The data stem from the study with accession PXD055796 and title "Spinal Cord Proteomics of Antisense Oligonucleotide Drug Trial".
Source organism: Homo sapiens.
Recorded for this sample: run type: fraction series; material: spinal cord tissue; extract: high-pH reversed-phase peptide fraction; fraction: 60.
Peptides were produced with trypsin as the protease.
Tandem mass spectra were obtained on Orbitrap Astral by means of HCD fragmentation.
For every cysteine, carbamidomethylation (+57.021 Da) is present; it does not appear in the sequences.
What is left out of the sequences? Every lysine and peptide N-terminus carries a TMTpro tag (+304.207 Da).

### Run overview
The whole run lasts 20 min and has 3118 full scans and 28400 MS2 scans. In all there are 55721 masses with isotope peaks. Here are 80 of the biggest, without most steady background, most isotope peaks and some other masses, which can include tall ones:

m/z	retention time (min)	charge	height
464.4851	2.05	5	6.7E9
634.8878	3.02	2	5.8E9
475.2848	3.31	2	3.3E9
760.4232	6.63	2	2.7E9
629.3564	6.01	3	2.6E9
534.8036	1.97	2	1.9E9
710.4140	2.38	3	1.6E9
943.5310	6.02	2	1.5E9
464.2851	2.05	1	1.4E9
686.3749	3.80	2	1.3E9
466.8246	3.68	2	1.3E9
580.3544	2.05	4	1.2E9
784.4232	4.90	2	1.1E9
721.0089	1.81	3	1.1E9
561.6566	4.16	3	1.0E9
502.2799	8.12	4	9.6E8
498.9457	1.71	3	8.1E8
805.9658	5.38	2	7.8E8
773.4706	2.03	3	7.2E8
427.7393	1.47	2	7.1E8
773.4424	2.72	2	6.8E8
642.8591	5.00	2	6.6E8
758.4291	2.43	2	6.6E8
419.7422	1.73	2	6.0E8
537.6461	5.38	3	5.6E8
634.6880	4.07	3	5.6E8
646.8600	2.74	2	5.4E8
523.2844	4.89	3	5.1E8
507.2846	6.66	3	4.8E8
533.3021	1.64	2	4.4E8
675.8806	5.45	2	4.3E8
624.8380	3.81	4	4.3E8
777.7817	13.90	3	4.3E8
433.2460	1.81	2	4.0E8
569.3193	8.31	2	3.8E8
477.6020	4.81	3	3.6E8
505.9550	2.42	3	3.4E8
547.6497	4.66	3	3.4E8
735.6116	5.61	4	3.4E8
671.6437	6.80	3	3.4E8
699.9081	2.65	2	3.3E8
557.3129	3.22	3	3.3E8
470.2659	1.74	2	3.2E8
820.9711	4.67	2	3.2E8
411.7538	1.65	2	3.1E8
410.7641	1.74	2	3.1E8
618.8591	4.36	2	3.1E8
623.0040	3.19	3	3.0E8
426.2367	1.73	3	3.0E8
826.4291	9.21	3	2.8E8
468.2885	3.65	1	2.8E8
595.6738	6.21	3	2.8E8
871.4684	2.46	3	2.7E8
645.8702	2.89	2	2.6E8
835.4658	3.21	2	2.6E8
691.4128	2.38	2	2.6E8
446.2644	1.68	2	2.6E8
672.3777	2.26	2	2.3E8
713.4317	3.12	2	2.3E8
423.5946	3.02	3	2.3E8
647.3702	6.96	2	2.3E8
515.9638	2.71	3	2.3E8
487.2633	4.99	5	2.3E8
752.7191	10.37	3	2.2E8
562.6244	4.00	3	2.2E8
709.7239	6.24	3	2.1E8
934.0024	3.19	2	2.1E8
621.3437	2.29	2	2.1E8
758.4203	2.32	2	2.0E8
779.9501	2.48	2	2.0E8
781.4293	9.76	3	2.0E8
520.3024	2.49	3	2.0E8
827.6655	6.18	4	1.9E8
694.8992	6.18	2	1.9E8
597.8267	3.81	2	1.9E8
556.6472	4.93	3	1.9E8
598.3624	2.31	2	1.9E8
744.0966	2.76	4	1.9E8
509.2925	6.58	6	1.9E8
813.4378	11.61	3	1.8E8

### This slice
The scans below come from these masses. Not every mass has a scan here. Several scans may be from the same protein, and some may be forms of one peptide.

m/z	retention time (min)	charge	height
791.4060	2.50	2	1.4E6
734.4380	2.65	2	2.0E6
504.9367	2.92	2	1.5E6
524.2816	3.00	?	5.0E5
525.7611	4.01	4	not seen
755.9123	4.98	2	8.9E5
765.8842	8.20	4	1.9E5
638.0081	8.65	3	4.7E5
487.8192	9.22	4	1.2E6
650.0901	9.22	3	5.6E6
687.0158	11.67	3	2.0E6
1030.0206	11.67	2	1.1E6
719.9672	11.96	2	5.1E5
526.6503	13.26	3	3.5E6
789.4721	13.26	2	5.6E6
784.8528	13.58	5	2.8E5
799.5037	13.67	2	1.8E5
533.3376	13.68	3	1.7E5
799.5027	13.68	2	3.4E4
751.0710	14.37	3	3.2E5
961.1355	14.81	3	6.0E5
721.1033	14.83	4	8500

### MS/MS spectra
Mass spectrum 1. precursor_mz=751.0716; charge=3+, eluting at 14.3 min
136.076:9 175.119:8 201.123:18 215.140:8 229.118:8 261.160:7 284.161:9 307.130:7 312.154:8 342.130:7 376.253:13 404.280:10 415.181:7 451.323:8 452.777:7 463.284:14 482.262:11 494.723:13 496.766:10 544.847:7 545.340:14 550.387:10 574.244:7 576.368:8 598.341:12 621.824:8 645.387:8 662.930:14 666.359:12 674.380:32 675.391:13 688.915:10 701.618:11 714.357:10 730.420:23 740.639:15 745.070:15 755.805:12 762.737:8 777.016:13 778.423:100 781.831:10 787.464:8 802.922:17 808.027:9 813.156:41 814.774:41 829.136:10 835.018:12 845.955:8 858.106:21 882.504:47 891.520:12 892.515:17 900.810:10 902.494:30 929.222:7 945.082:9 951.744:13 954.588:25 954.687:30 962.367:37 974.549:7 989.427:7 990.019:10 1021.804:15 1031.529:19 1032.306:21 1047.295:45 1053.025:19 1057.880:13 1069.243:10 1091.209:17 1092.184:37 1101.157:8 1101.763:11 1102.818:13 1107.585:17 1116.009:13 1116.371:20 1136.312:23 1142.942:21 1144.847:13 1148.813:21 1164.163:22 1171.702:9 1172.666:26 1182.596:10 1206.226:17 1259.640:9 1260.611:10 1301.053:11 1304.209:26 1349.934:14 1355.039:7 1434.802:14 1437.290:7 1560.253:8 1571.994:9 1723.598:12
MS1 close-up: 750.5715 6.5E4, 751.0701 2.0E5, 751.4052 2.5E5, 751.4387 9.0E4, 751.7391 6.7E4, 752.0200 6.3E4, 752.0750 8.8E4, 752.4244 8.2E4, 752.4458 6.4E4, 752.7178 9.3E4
Assigned peaks: y(1) 175.12 | b(1) 376.25 | internal DIEG 415.18 | b(2) 463.28 | y(5) 545.34 | b(3) 576.37 | y(11)-NH3 2+ 621.82 | b(4)-H2O 645.39 | y(6) 674.38 | prec-H2O 3+ 745.07 | b(5) 778.42 | y(7) 787.46 | b(6) 891.52 | y(8) 902.49 | b(7)-H2O 974.55 | y(9) 1031.53 | b(8) 1107.59 | y(11) 1259.64
Proposed peptide: ASLSDLTDLEDIEGLTVR
Reliability: high
Protein: E3 ubiquitin-protein ligase rififylin (RFFL, Q8WZ73)

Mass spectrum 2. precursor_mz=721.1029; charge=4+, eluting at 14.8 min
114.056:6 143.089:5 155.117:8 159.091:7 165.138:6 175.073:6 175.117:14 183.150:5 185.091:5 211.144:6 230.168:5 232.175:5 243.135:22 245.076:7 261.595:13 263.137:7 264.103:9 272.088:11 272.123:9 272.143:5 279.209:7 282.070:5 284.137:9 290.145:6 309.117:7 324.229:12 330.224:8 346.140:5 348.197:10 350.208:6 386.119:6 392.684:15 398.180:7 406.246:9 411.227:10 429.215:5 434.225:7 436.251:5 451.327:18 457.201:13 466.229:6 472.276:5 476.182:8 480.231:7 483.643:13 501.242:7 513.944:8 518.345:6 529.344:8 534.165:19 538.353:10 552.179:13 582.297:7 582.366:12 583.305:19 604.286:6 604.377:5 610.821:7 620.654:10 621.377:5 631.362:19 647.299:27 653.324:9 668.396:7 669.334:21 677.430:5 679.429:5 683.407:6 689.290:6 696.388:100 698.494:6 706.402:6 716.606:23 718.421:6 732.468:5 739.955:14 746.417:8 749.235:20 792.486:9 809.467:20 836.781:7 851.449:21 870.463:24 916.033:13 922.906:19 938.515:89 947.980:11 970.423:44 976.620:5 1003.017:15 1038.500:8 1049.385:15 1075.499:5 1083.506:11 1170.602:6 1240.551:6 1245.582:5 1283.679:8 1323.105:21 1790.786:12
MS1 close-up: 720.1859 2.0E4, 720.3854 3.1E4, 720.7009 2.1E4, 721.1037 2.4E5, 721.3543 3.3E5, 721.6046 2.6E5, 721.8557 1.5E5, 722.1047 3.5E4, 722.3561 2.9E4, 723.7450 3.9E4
Assigned peaks: y(1) 175.12 | y(2) 290.15 | internal PLI 324.23 | internal VMD 346.14 | y(6) 2+ 392.68 | internal SMPL 429.22 | y(7) 2+ 457.20 | b(2) 583.31 | y(5) 647.30 | a(3) 668.40 | b(3) 696.39 | prec-H2O 4+ 716.61 | b(4) 809.47 | y(16) 2+ 922.91 | b(5) 938.52 | y(8) 970.42 | y(9) 1083.51
Proposed peptide: DYIIEVMDSSMPLIGEHVEEDR
Reliability: high
Protein: Synapsin-3 (SYN3, O14994)

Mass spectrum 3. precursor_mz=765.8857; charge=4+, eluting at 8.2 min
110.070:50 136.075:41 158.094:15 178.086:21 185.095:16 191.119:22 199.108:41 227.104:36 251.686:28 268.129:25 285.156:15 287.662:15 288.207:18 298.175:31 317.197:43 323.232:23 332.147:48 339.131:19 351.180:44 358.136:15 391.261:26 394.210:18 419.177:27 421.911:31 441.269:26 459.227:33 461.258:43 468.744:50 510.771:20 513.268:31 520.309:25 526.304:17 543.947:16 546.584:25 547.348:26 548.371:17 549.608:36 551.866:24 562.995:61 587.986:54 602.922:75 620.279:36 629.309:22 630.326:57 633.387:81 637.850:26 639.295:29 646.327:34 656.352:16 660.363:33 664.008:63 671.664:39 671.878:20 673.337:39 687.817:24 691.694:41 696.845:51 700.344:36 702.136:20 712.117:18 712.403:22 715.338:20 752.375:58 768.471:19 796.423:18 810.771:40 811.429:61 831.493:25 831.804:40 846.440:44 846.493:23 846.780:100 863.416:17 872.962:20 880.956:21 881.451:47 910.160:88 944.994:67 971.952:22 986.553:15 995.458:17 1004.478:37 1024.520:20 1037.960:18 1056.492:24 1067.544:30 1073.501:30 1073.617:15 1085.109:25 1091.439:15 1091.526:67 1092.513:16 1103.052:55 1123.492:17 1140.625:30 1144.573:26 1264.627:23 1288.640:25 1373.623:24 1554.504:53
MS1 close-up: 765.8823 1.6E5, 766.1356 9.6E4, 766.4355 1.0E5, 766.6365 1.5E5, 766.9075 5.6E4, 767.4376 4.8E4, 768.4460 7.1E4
Assigned peaks: y(1)-NH3 158.09 | y(2) 288.21 | y(8) 2+ 459.23 | b(2) 520.31 | b(3) 633.39 | b(5) 831.49 | y(9) 1004.48 | y(10)-H2O 1073.50 | b(7) 1073.62 | y(10) 1091.53
Proposed peptide: SQLPTLEQDGGTQNPVSSPGMSQELR
Reliability: fairly high
Protein: Transcriptional coactivator YAP1 (YAP1, P46937)

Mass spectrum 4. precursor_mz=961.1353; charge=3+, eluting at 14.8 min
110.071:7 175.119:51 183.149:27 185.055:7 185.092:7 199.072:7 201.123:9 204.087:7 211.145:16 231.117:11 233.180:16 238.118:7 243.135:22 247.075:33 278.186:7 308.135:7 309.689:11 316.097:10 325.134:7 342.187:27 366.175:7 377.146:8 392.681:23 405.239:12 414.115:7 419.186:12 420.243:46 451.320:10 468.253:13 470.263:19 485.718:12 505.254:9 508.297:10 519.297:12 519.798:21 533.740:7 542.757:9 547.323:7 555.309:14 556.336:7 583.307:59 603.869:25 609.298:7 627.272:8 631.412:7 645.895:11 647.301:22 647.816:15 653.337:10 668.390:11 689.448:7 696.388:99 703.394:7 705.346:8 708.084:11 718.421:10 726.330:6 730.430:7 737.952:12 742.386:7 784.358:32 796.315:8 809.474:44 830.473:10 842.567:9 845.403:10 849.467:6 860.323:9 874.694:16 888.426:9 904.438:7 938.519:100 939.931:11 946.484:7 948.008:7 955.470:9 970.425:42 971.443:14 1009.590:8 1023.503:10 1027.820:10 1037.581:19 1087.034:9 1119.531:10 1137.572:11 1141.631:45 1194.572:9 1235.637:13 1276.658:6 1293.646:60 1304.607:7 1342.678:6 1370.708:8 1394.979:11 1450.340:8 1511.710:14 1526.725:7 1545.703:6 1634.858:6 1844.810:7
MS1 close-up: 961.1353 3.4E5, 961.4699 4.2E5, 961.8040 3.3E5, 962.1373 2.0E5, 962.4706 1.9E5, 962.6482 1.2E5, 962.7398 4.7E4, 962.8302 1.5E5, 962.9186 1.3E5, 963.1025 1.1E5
Same neutral mass as scan 2, at another charge and at about the same time. Shared peaks include that scan's b(2), b(3), b(4), b(5), y(1), y(5), y(6) 2+ and y(8).
Assigned peaks: H immonium 110.07 | y(1) 175.12 | internal PL-CO 183.15 | internal PL 211.15 | internal VM 231.12 | internal IE 243.14 | internal MD 247.08 | internal MPL 342.19 | internal EHV 366.18 | y(6) 2+ 392.68 | y(3) 419.19 | b(1) 420.24 | y(8) 2+ 485.72 | y(9)-NH3 2+ 533.74 | a(2) 555.31 | b(2) 583.31 | y(5) 647.30 | a(3) 668.39 | b(3) 696.39 | y(6) 784.36 | b(4) 809.47 | b(5) 938.52 | prec-NH3 3+ 955.47 | y(8) 970.43 | a(6) 1009.59 | b(6) 1037.58 | y(11) 1293.65 | b(9) 1370.71 | y(13) 1511.71 | y(16) 1844.81
Proposed peptide: DYIIEVMDSSMPLIGEHVEEDR
Reliability: high
Protein: Synapsin-3 (SYN3, O14994)

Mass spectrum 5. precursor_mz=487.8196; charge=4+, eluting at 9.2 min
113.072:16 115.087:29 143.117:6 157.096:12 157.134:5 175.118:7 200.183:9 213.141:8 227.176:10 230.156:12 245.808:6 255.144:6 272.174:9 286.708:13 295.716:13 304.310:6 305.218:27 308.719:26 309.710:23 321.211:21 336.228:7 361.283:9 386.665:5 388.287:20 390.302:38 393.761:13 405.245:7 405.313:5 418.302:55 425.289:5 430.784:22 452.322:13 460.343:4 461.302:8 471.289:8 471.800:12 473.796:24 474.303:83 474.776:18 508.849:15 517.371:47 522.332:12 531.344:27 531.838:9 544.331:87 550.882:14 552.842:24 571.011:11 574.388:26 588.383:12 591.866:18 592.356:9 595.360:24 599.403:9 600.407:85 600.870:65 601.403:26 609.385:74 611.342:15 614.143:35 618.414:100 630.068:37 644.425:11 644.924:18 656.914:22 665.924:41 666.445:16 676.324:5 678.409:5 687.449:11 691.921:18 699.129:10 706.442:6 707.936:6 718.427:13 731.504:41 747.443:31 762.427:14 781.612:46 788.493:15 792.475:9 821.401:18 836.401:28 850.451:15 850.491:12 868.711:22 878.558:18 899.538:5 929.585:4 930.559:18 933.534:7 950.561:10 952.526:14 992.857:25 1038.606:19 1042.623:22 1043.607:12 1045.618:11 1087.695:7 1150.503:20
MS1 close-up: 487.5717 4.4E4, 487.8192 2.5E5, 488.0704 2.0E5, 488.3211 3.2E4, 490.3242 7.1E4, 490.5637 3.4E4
Assigned peaks: internal GV 157.10 | y(1) 175.12 | internal II 227.18 | y(2)-NH3 255.14 | y(2) 272.17 | a(1) 390.30 | y(4)-NH3 2+ 393.76 | b(1) 418.30 | y(5) 2+ 430.78 | internal IIR(cit)S 471.29 | y(6) 2+ 474.30 | b(2) 517.37 | y(7)-NH3 2+ 544.33 | y(7) 2+ 552.84 | b(3)-H2O 600.41 | y(8)-NH3 2+ 600.87 | y(8) 2+ 609.39 | b(3) 618.41 | y(9)-H2O 2+ 656.91 | y(9) 2+ 665.92 | y(3)-NH3 687.45 | y(10)-NH3 2+ 707.94 | b(4) 731.50 | b(11)-H2O 2+ 878.56 | y(6)-H2O 929.59 | y(6)-NH3 930.56
Proposed peptide: LVTIIR(cit)SGVKPR
Reliability: fairly high
Protein: Serine/threonine-protein kinase DCLK1 (DCLK1, O15075) (or a close relative)

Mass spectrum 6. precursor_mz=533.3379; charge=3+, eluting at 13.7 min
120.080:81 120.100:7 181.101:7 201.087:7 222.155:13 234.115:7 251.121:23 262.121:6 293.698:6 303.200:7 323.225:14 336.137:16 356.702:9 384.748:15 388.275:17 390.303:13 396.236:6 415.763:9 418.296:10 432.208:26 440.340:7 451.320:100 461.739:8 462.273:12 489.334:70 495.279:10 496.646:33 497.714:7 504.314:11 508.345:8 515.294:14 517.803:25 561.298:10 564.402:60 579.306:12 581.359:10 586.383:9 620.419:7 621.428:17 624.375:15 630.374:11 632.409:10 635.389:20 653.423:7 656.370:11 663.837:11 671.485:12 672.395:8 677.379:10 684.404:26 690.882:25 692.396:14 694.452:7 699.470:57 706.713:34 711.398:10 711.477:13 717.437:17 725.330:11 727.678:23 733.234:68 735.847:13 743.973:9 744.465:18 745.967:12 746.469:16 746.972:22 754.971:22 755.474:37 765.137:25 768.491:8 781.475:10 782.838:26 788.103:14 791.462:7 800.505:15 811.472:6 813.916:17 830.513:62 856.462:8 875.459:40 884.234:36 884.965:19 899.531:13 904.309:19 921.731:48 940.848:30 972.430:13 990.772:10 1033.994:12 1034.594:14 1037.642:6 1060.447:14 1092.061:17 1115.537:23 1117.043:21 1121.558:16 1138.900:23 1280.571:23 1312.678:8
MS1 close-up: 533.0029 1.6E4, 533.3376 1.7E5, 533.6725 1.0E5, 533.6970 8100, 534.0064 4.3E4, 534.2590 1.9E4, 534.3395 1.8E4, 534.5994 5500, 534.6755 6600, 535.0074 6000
Assigned peaks: F immonium 120.08 | internal MFG 336.14 | y(4) 2+ 384.75 | a(1) 390.30 | b(1) 418.30 | y(1) 451.32 | b(2) 489.33 | y(2) 564.40 | b(3) 586.38 | y(3) 621.43 | b(4) 699.47 | y(4) 768.49 | b(5) 830.51 | y(5) 899.53 | b(7) 1034.59
Proposed peptide: LAPIMFGIK
Reliability: high
Protein: Bifunctional UDP-N-acetylglucosamine 2-epimerase/N-acetylmannosamine kinase (GNE, Q9Y223)

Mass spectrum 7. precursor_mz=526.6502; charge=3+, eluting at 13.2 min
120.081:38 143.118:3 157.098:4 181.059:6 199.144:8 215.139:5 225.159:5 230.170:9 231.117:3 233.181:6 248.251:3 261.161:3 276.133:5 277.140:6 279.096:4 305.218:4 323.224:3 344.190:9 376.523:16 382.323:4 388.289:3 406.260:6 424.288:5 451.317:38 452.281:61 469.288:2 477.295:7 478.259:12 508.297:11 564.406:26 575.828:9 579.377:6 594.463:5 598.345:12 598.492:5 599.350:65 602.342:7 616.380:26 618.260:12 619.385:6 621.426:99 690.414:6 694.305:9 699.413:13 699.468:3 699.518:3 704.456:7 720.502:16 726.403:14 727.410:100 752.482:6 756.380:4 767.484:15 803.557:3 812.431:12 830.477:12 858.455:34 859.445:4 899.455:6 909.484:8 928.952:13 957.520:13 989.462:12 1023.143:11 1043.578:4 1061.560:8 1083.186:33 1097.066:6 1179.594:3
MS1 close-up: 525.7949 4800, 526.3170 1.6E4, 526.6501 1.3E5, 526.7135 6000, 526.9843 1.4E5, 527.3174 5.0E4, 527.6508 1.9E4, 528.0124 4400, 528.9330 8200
Assigned peaks: F immonium 120.08 | internal VG 157.10 | internal MV 231.12 | internal FQ 276.13 | a(1) 424.29 | y(1) 451.32 | b(1) 452.28 | y(2) 564.41 | b(2) 599.35 | y(3) 621.43 | a(3) 699.41 | y(4) 720.50 | b(3) 727.41 | b(4) 858.46 | b(5) 957.52
Proposed peptide: FFQMVGLK
Reliability: high
Protein: Parvalbumin alpha (PVALB, P20472)

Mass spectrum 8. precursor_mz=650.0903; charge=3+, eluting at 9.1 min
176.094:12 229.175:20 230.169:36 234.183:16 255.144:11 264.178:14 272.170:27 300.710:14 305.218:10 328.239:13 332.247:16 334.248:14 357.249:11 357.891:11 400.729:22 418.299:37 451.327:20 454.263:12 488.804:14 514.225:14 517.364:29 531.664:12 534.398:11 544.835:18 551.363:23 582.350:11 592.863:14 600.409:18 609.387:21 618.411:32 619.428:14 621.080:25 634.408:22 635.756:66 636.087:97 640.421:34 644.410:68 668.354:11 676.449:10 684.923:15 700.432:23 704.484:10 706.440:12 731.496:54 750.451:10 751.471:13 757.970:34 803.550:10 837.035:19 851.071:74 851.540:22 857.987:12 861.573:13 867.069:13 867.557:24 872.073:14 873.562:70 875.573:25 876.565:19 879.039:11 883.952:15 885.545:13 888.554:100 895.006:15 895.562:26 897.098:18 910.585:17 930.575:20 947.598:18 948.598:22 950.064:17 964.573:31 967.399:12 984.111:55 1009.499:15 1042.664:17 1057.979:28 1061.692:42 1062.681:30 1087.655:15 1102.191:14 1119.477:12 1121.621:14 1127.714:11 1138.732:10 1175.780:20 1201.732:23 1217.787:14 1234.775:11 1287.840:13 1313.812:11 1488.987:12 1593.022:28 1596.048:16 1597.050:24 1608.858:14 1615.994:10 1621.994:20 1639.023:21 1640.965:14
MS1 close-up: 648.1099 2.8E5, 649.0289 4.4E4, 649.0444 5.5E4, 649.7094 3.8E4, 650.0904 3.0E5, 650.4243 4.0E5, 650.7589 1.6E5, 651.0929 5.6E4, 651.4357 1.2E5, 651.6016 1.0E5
Assigned peaks: y(2)-NH3 255.14 | y(2) 272.17 | b(1) 418.30 | b(2) 517.36 | b(3)-H2O 600.41 | b(3) 618.41 | y(3) 704.48 | b(4) 731.50 | y(4) 803.55 | y(6)-NH3 930.58 | y(6) 947.60 | y(6) iso1 948.60 | b(8)-NH3 1127.71
Proposed peptide: LVTIIRSGVKPR picked at isotope +1
Reliability: fairly high
Protein: Serine/threonine-protein kinase DCLK1 (DCLK1, O15075) (or a close relative)

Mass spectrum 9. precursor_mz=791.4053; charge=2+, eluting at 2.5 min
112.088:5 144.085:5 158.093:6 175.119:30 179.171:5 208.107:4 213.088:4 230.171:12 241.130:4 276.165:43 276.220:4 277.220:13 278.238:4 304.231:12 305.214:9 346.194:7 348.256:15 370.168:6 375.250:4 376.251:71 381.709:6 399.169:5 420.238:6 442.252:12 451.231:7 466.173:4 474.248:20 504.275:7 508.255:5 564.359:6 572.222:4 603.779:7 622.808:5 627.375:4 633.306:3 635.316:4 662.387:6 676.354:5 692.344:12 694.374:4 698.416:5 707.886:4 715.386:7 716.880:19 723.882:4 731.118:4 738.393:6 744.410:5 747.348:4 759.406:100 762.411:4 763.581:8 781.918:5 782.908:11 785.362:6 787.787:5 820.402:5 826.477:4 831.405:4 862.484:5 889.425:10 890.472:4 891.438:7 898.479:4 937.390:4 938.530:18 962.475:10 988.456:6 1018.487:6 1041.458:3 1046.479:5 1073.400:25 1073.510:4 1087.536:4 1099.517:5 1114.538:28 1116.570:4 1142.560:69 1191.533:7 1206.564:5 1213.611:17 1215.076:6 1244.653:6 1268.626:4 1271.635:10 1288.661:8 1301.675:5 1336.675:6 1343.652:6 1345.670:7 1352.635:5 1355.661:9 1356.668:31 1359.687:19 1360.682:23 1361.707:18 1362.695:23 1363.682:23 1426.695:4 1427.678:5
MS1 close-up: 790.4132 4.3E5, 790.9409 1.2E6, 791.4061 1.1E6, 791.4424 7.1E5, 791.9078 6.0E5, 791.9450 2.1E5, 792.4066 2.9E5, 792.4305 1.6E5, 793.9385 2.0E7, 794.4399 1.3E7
Assigned peaks: R-NH3 immonium 112.09 | y(1)-NH3 158.09 | y(1) 175.12 | y(2) 276.17 | intact tag 305.21 | a(1) 348.26 | b(1) 376.25 | y(4) 504.28 | y(11) 2+ 603.78 | b(4)-CH4SO 627.38 | y(5) 635.32 | y(6) 692.34 | b(5)-CH4SO 698.42 | b(5)-H2O 744.41 | prec-CH4SO 2+ 759.41 | b(5) 762.41 | y(7) 820.40 | b(6)-CH4SO 826.48 | b(6) 890.47 | y(8) 891.44 | y(9) 962.48 | y(11)-CH4SO 1142.56 | y(11) 1206.56
Proposed peptide: APM(ox)AAQGMVETR
Reliability: high
Protein: Guanine nucleotide-binding protein subunit alpha-13 (GNA13, Q14344)

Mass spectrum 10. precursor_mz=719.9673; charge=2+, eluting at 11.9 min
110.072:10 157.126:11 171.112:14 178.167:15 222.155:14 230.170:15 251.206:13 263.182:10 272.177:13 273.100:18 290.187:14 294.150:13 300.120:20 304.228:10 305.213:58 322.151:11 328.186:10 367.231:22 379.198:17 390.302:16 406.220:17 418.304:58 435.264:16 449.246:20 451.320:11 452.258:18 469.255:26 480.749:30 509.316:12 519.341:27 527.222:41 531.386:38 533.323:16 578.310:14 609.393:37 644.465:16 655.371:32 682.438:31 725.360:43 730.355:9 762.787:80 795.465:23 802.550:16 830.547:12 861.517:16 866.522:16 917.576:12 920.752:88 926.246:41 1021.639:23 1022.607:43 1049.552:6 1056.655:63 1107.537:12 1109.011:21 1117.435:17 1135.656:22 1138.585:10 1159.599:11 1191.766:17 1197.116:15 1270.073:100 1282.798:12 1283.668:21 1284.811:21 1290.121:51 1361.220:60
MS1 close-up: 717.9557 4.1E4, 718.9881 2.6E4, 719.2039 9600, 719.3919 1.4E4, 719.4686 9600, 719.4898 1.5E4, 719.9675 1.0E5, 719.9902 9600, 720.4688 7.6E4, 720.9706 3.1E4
Assigned peaks: intact tag 305.21 | a(1) 390.30 | b(1) 418.30 | y(1) 451.32 | b(2) 531.39 | y(3) 609.39 | b(3) 644.47 | y(4) 795.47 | a(4) 802.55 | b(4) 830.55 | b(5) 917.58 | y(6) 1021.64
Proposed peptide: LLLWSAK
Reliability: fairly high
Protein: Laminin subunit alpha-1 (LAMA1, P25391)

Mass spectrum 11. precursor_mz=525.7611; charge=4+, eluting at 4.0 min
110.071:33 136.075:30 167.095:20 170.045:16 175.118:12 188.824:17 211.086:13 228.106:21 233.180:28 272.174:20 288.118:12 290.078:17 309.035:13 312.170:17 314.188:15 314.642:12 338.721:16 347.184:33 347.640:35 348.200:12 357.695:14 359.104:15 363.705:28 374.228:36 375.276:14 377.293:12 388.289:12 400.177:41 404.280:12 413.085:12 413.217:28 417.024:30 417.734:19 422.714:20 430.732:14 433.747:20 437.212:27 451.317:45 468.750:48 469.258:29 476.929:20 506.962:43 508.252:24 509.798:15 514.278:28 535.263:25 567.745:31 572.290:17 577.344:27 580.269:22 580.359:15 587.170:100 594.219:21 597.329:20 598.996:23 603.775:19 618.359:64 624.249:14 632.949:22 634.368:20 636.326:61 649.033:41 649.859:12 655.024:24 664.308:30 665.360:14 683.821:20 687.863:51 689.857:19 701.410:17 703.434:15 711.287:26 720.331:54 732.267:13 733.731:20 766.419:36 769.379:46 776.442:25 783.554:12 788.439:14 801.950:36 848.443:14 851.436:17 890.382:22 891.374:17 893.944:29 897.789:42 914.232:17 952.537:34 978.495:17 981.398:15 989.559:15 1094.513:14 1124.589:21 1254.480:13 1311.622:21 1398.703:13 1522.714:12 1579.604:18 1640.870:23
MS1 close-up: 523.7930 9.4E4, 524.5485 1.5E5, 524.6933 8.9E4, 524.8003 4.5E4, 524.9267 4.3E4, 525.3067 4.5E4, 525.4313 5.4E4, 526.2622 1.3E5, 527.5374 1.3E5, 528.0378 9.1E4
Assigned peaks: H immonium 110.07 | y(1) 175.12 | b(1) 404.28 | y(4) 535.26 | b(7) 2+ 572.29 | y(10)-NH3 2+ 603.78 | y(5) 664.31 | a(3) 665.36 | y(9) 1094.51
Proposed peptide: VCEALEHGHVEWSSR
Reliability: fairly high
Protein: Prolyl 3-hydroxylase OGFOD1 (OGFOD1, Q8N543)

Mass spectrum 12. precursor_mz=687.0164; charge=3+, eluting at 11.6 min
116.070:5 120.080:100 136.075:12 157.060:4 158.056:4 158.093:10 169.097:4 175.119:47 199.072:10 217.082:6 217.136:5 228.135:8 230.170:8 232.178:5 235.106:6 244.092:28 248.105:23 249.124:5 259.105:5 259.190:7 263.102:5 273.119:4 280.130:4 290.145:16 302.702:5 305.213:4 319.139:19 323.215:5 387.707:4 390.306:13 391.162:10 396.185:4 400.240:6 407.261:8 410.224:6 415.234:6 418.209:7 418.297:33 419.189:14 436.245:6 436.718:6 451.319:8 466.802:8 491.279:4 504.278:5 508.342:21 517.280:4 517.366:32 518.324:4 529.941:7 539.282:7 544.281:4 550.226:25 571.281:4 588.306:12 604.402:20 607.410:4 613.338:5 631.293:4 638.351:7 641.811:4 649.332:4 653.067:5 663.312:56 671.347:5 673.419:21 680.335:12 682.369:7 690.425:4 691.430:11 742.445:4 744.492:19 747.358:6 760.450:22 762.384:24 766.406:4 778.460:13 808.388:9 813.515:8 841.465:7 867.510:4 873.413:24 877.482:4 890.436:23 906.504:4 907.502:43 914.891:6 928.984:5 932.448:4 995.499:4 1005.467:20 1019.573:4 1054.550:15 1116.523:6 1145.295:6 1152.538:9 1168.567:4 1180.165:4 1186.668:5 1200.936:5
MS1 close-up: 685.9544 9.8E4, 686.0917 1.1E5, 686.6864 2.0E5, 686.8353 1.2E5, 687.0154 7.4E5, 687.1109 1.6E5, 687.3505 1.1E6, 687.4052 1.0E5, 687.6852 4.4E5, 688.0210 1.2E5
Assigned peaks: F immonium 120.08 | y(1)-NH3 158.09 | y(1) 175.12 | internal SE-H2O 199.07 | internal SE 217.08 | internal QV 228.14 | internal FD-CO 235.11 | internal DQ 244.09 | internal FD 263.10 | y(2)-NH3 273.12 | y(2) 290.15 | intact tag 305.21 | a(1) 390.31 | internal FDQ 391.16 | b(1) 418.30 | y(3) 419.19 | y(7)-H2O 2+ 436.72 | b(2) 517.37 | y(4) 550.23 | b(3) 604.40 | y(5) 663.31 | b(4)-H2O 673.42 | b(4) 691.43 | b(5)-H2O 760.45 | y(6) 762.38 | b(5) 778.46 | y(7)-NH3 873.41 | y(7) 890.44 | b(6) 907.50 | y(8) 1005.47 | y(9) 1152.54
Proposed peptide: LVSSSEFDQVLMEDR
Reliability: high
Protein: Guanine nucleotide-binding protein subunit alpha-13 (GNA13, Q14344)

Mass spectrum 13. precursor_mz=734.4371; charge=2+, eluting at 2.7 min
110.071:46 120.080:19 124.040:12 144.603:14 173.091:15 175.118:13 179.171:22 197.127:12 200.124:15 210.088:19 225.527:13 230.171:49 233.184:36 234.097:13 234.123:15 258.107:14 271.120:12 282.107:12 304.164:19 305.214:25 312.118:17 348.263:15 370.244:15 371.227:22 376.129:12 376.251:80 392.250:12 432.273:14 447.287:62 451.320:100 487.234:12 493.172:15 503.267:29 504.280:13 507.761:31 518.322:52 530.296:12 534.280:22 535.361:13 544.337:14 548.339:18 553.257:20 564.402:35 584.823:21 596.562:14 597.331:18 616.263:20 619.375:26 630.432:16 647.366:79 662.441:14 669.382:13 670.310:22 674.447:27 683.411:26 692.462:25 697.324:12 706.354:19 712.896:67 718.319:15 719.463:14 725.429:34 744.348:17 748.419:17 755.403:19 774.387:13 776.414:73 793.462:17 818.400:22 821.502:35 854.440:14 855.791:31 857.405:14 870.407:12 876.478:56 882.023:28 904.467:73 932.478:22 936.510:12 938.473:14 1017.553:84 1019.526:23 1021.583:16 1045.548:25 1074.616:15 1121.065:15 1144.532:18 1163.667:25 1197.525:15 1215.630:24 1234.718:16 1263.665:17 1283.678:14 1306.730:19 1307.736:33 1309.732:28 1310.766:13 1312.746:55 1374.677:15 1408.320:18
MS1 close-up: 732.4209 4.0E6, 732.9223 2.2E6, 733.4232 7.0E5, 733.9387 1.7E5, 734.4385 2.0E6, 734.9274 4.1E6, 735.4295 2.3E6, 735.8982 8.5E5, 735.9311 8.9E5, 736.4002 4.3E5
Assigned peaks: intact tag 305.21 | b(1) 376.25 | b(2) 447.29 | y(1) 451.32 | b(3) 518.32 | y(2) 564.40 | a(4) 619.38 | b(4) 647.37 | y(3)-H2O 674.45 | y(3) 692.46 | prec-H2O 2+ 725.43 | a(5) 748.42 | b(5) 776.41 | y(4) 821.50 | a(6) 876.48 | b(6) 904.47 | b(7) 1017.55 | y(6) 1021.58 | y(7)-H2O 1074.62
Proposed peptide: AAAEEQIK
Reliability: high
Protein: Importin-9 (IPO9, Q96P70)

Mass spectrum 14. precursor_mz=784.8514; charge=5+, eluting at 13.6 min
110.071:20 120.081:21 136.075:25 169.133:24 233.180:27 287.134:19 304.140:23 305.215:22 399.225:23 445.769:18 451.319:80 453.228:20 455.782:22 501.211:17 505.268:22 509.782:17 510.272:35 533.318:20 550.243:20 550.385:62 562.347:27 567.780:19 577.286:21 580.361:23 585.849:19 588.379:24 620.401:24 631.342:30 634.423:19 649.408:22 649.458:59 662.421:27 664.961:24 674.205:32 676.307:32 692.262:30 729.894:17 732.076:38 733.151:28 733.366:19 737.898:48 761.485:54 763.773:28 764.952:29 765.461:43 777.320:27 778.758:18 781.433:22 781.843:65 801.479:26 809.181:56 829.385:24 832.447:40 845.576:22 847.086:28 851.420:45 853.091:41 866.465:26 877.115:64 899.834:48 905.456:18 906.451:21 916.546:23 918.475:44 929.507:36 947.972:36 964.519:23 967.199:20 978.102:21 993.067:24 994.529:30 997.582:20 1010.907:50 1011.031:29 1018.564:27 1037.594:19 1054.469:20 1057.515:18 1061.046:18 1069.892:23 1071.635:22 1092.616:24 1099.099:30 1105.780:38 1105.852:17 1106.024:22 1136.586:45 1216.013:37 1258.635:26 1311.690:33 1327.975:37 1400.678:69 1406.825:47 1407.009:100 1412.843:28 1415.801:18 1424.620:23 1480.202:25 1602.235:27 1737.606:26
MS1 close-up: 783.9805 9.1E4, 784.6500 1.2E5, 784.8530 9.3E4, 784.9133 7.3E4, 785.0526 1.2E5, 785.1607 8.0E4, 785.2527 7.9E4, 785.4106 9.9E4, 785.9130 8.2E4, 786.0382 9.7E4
Assigned peaks: H immonium 110.07 | F immonium 120.08 | intact tag 305.22 | y(1) 451.32 | y(2) 550.39 | a(3) 634.42 | y(9) 2+ 649.41 | y(3) 649.46 | b(3) 662.42 | b(13) 3+ 732.08 | b(4) 761.49 | y(5) 845.58
Proposed peptide: FPLVEQTFFPNHKPMVTAPHFPVVVK picked at isotope +1
Reliability: fairly high
Protein: Synapsin-3 (SYN3, O14994)

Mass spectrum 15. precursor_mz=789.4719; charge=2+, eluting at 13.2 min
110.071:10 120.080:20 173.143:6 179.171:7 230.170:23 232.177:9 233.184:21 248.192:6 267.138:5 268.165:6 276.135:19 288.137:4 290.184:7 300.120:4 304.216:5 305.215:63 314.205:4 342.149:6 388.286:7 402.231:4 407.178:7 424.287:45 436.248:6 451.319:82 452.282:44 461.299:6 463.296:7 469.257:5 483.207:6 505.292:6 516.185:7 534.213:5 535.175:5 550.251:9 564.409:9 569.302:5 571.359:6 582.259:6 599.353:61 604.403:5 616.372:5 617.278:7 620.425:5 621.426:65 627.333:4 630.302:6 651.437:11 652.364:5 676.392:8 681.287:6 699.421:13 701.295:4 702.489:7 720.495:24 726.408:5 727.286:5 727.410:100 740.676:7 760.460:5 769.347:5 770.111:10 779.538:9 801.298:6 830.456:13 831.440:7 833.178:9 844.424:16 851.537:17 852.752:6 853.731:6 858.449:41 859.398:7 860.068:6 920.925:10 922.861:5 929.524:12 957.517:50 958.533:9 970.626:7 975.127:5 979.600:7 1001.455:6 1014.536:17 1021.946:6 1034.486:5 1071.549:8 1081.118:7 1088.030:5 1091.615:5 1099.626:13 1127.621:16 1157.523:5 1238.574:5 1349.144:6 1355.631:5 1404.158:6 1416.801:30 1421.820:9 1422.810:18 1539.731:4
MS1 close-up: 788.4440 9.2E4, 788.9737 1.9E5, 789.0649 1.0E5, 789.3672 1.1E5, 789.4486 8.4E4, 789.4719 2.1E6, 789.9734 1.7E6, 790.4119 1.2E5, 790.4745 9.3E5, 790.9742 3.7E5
Same neutral mass as scan 7, in a different charge state and at about the same time. Recurring here: scan 7's b(2), b(3), b(4), b(5), y(1), y(2), y(3) and y(4).
Assigned peaks: F immonium 120.08 | internal FQ 276.14 | internal MVG 288.14 | intact tag 305.22 | a(1) 424.29 | y(1) 451.32 | b(1) 452.28 | y(2) 564.41 | a(2) 571.36 | b(2) 599.35 | y(3)-NH3 604.40 | y(3) 621.43 | a(3) 699.42 | y(4)-H2O 702.49 | y(4) 720.50 | b(3) 727.41 | a(4) 830.46 | y(5) 851.54 | b(4) 858.45 | a(5) 929.52 | b(5) 957.52 | y(6) 979.60 | b(6) 1014.54 | a(7) 1099.63 | b(7) 1127.62
Proposed peptide: FFQMVGLK
Reliability: high
Protein: Parvalbumin alpha (PVALB, P20472)

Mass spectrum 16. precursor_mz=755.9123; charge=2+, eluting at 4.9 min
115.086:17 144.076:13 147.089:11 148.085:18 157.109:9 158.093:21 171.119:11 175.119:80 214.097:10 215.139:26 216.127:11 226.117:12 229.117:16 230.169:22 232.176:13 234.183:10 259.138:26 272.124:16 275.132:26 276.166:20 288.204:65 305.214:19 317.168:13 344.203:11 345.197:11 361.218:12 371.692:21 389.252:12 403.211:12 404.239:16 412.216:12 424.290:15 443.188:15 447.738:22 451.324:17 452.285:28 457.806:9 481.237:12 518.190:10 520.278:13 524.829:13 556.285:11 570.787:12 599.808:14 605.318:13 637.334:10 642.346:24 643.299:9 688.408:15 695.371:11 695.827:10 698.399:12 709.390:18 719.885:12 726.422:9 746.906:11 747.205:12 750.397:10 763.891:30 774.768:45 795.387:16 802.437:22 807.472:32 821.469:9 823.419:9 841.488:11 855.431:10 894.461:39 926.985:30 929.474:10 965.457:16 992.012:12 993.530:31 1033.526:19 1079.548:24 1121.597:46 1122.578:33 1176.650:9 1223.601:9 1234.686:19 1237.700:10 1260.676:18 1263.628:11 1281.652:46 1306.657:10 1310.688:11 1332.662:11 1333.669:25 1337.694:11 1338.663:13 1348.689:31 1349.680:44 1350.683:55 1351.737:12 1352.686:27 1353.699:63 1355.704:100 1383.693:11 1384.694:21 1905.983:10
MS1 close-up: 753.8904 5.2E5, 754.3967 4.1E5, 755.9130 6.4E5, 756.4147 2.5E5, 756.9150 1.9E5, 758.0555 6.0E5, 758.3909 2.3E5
Assigned peaks: y(1)-H2O 157.11 | y(1)-NH3 158.09 | y(1) 175.12 | y(2)-NH3 259.14 | y(2) 276.17 | intact tag 305.21 | y(3) 389.25 | a(1) 424.29 | b(1) 452.29 | y(6) 688.41 | b(3) 709.39 | prec-H2O 2+ 746.91 | y(7) 802.44 | b(4) 823.42 | b(5) 894.46 | b(6) 993.53 | b(7) 1122.58
Proposed peptide: FQENAVEITR
Reliability: high
Protein: Laminin subunit alpha-1 (LAMA1, P25391)

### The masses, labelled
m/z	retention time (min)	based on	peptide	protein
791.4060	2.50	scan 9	APM(ox)AAQGMVETR	GNA13
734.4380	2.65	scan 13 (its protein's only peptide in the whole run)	AAAEEQIK	IPO9 (rests on one peptide)
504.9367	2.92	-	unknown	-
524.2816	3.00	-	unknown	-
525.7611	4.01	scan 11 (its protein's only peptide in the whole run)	VCEALEHGHVEWSSR	OGFOD1 (rests on one peptide)
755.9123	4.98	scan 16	FQENAVEITR	LAMA1
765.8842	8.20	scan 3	SQLPTLEQDGGTQNPVSSPGMSQELR	YAP1
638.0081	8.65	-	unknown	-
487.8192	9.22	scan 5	LVTIIR(cit)SGVKPR	DCLK1 (or a close relative)
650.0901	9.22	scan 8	LVTIIRSGVKPR picked at isotope +1	DCLK1 (or a close relative)
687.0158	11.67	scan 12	LVSSSEFDQVLMEDR	GNA13
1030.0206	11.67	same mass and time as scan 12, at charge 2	LVSSSEFDQVLMEDR	GNA13
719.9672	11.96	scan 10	LLLWSAK	LAMA1
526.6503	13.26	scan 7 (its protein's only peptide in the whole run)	FFQMVGLK	PVALB (rests on one peptide)
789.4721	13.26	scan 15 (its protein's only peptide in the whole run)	FFQMVGLK	PVALB (rests on one peptide)
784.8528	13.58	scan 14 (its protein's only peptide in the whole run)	FPLVEQTFFPNHKPMVTAPHFPVVVK picked at isotope +1	SYN3 (rests on one peptide)
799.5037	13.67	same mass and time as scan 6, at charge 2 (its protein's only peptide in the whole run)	LAPIMFGIK	GNE (rests on one peptide)
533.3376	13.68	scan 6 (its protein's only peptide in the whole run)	LAPIMFGIK	GNE (rests on one peptide)
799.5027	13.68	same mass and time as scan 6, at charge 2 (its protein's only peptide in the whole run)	LAPIMFGIK	GNE (rests on one peptide)
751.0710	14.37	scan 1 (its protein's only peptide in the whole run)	ASLSDLTDLEDIEGLTVR	RFFL (rests on one peptide)
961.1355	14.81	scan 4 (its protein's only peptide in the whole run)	DYIIEVMDSSMPLIGEHVEEDR	SYN3 (rests on one peptide)
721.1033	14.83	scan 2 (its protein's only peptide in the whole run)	DYIIEVMDSSMPLIGEHVEEDR	SYN3 (rests on one peptide)

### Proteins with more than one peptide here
- Scans 2, 4 and 14: 2 peptides of Synapsin-3 (SYN3, O14994). These scans cover residues 223-248 and 361-382 of its 580 residues.
- Scans 9 and 12: 2 peptides of Guanine nucleotide-binding protein subunit alpha-13 (GNA13, Q14344). These scans cover residues 129-140 and 246-260 of its 377 residues.
- Scans 10 and 16: 2 peptides of Laminin subunit alpha-1 (LAMA1, P25391). These scans cover residues 1841-1847 and 1979-1988 of its 3075 residues.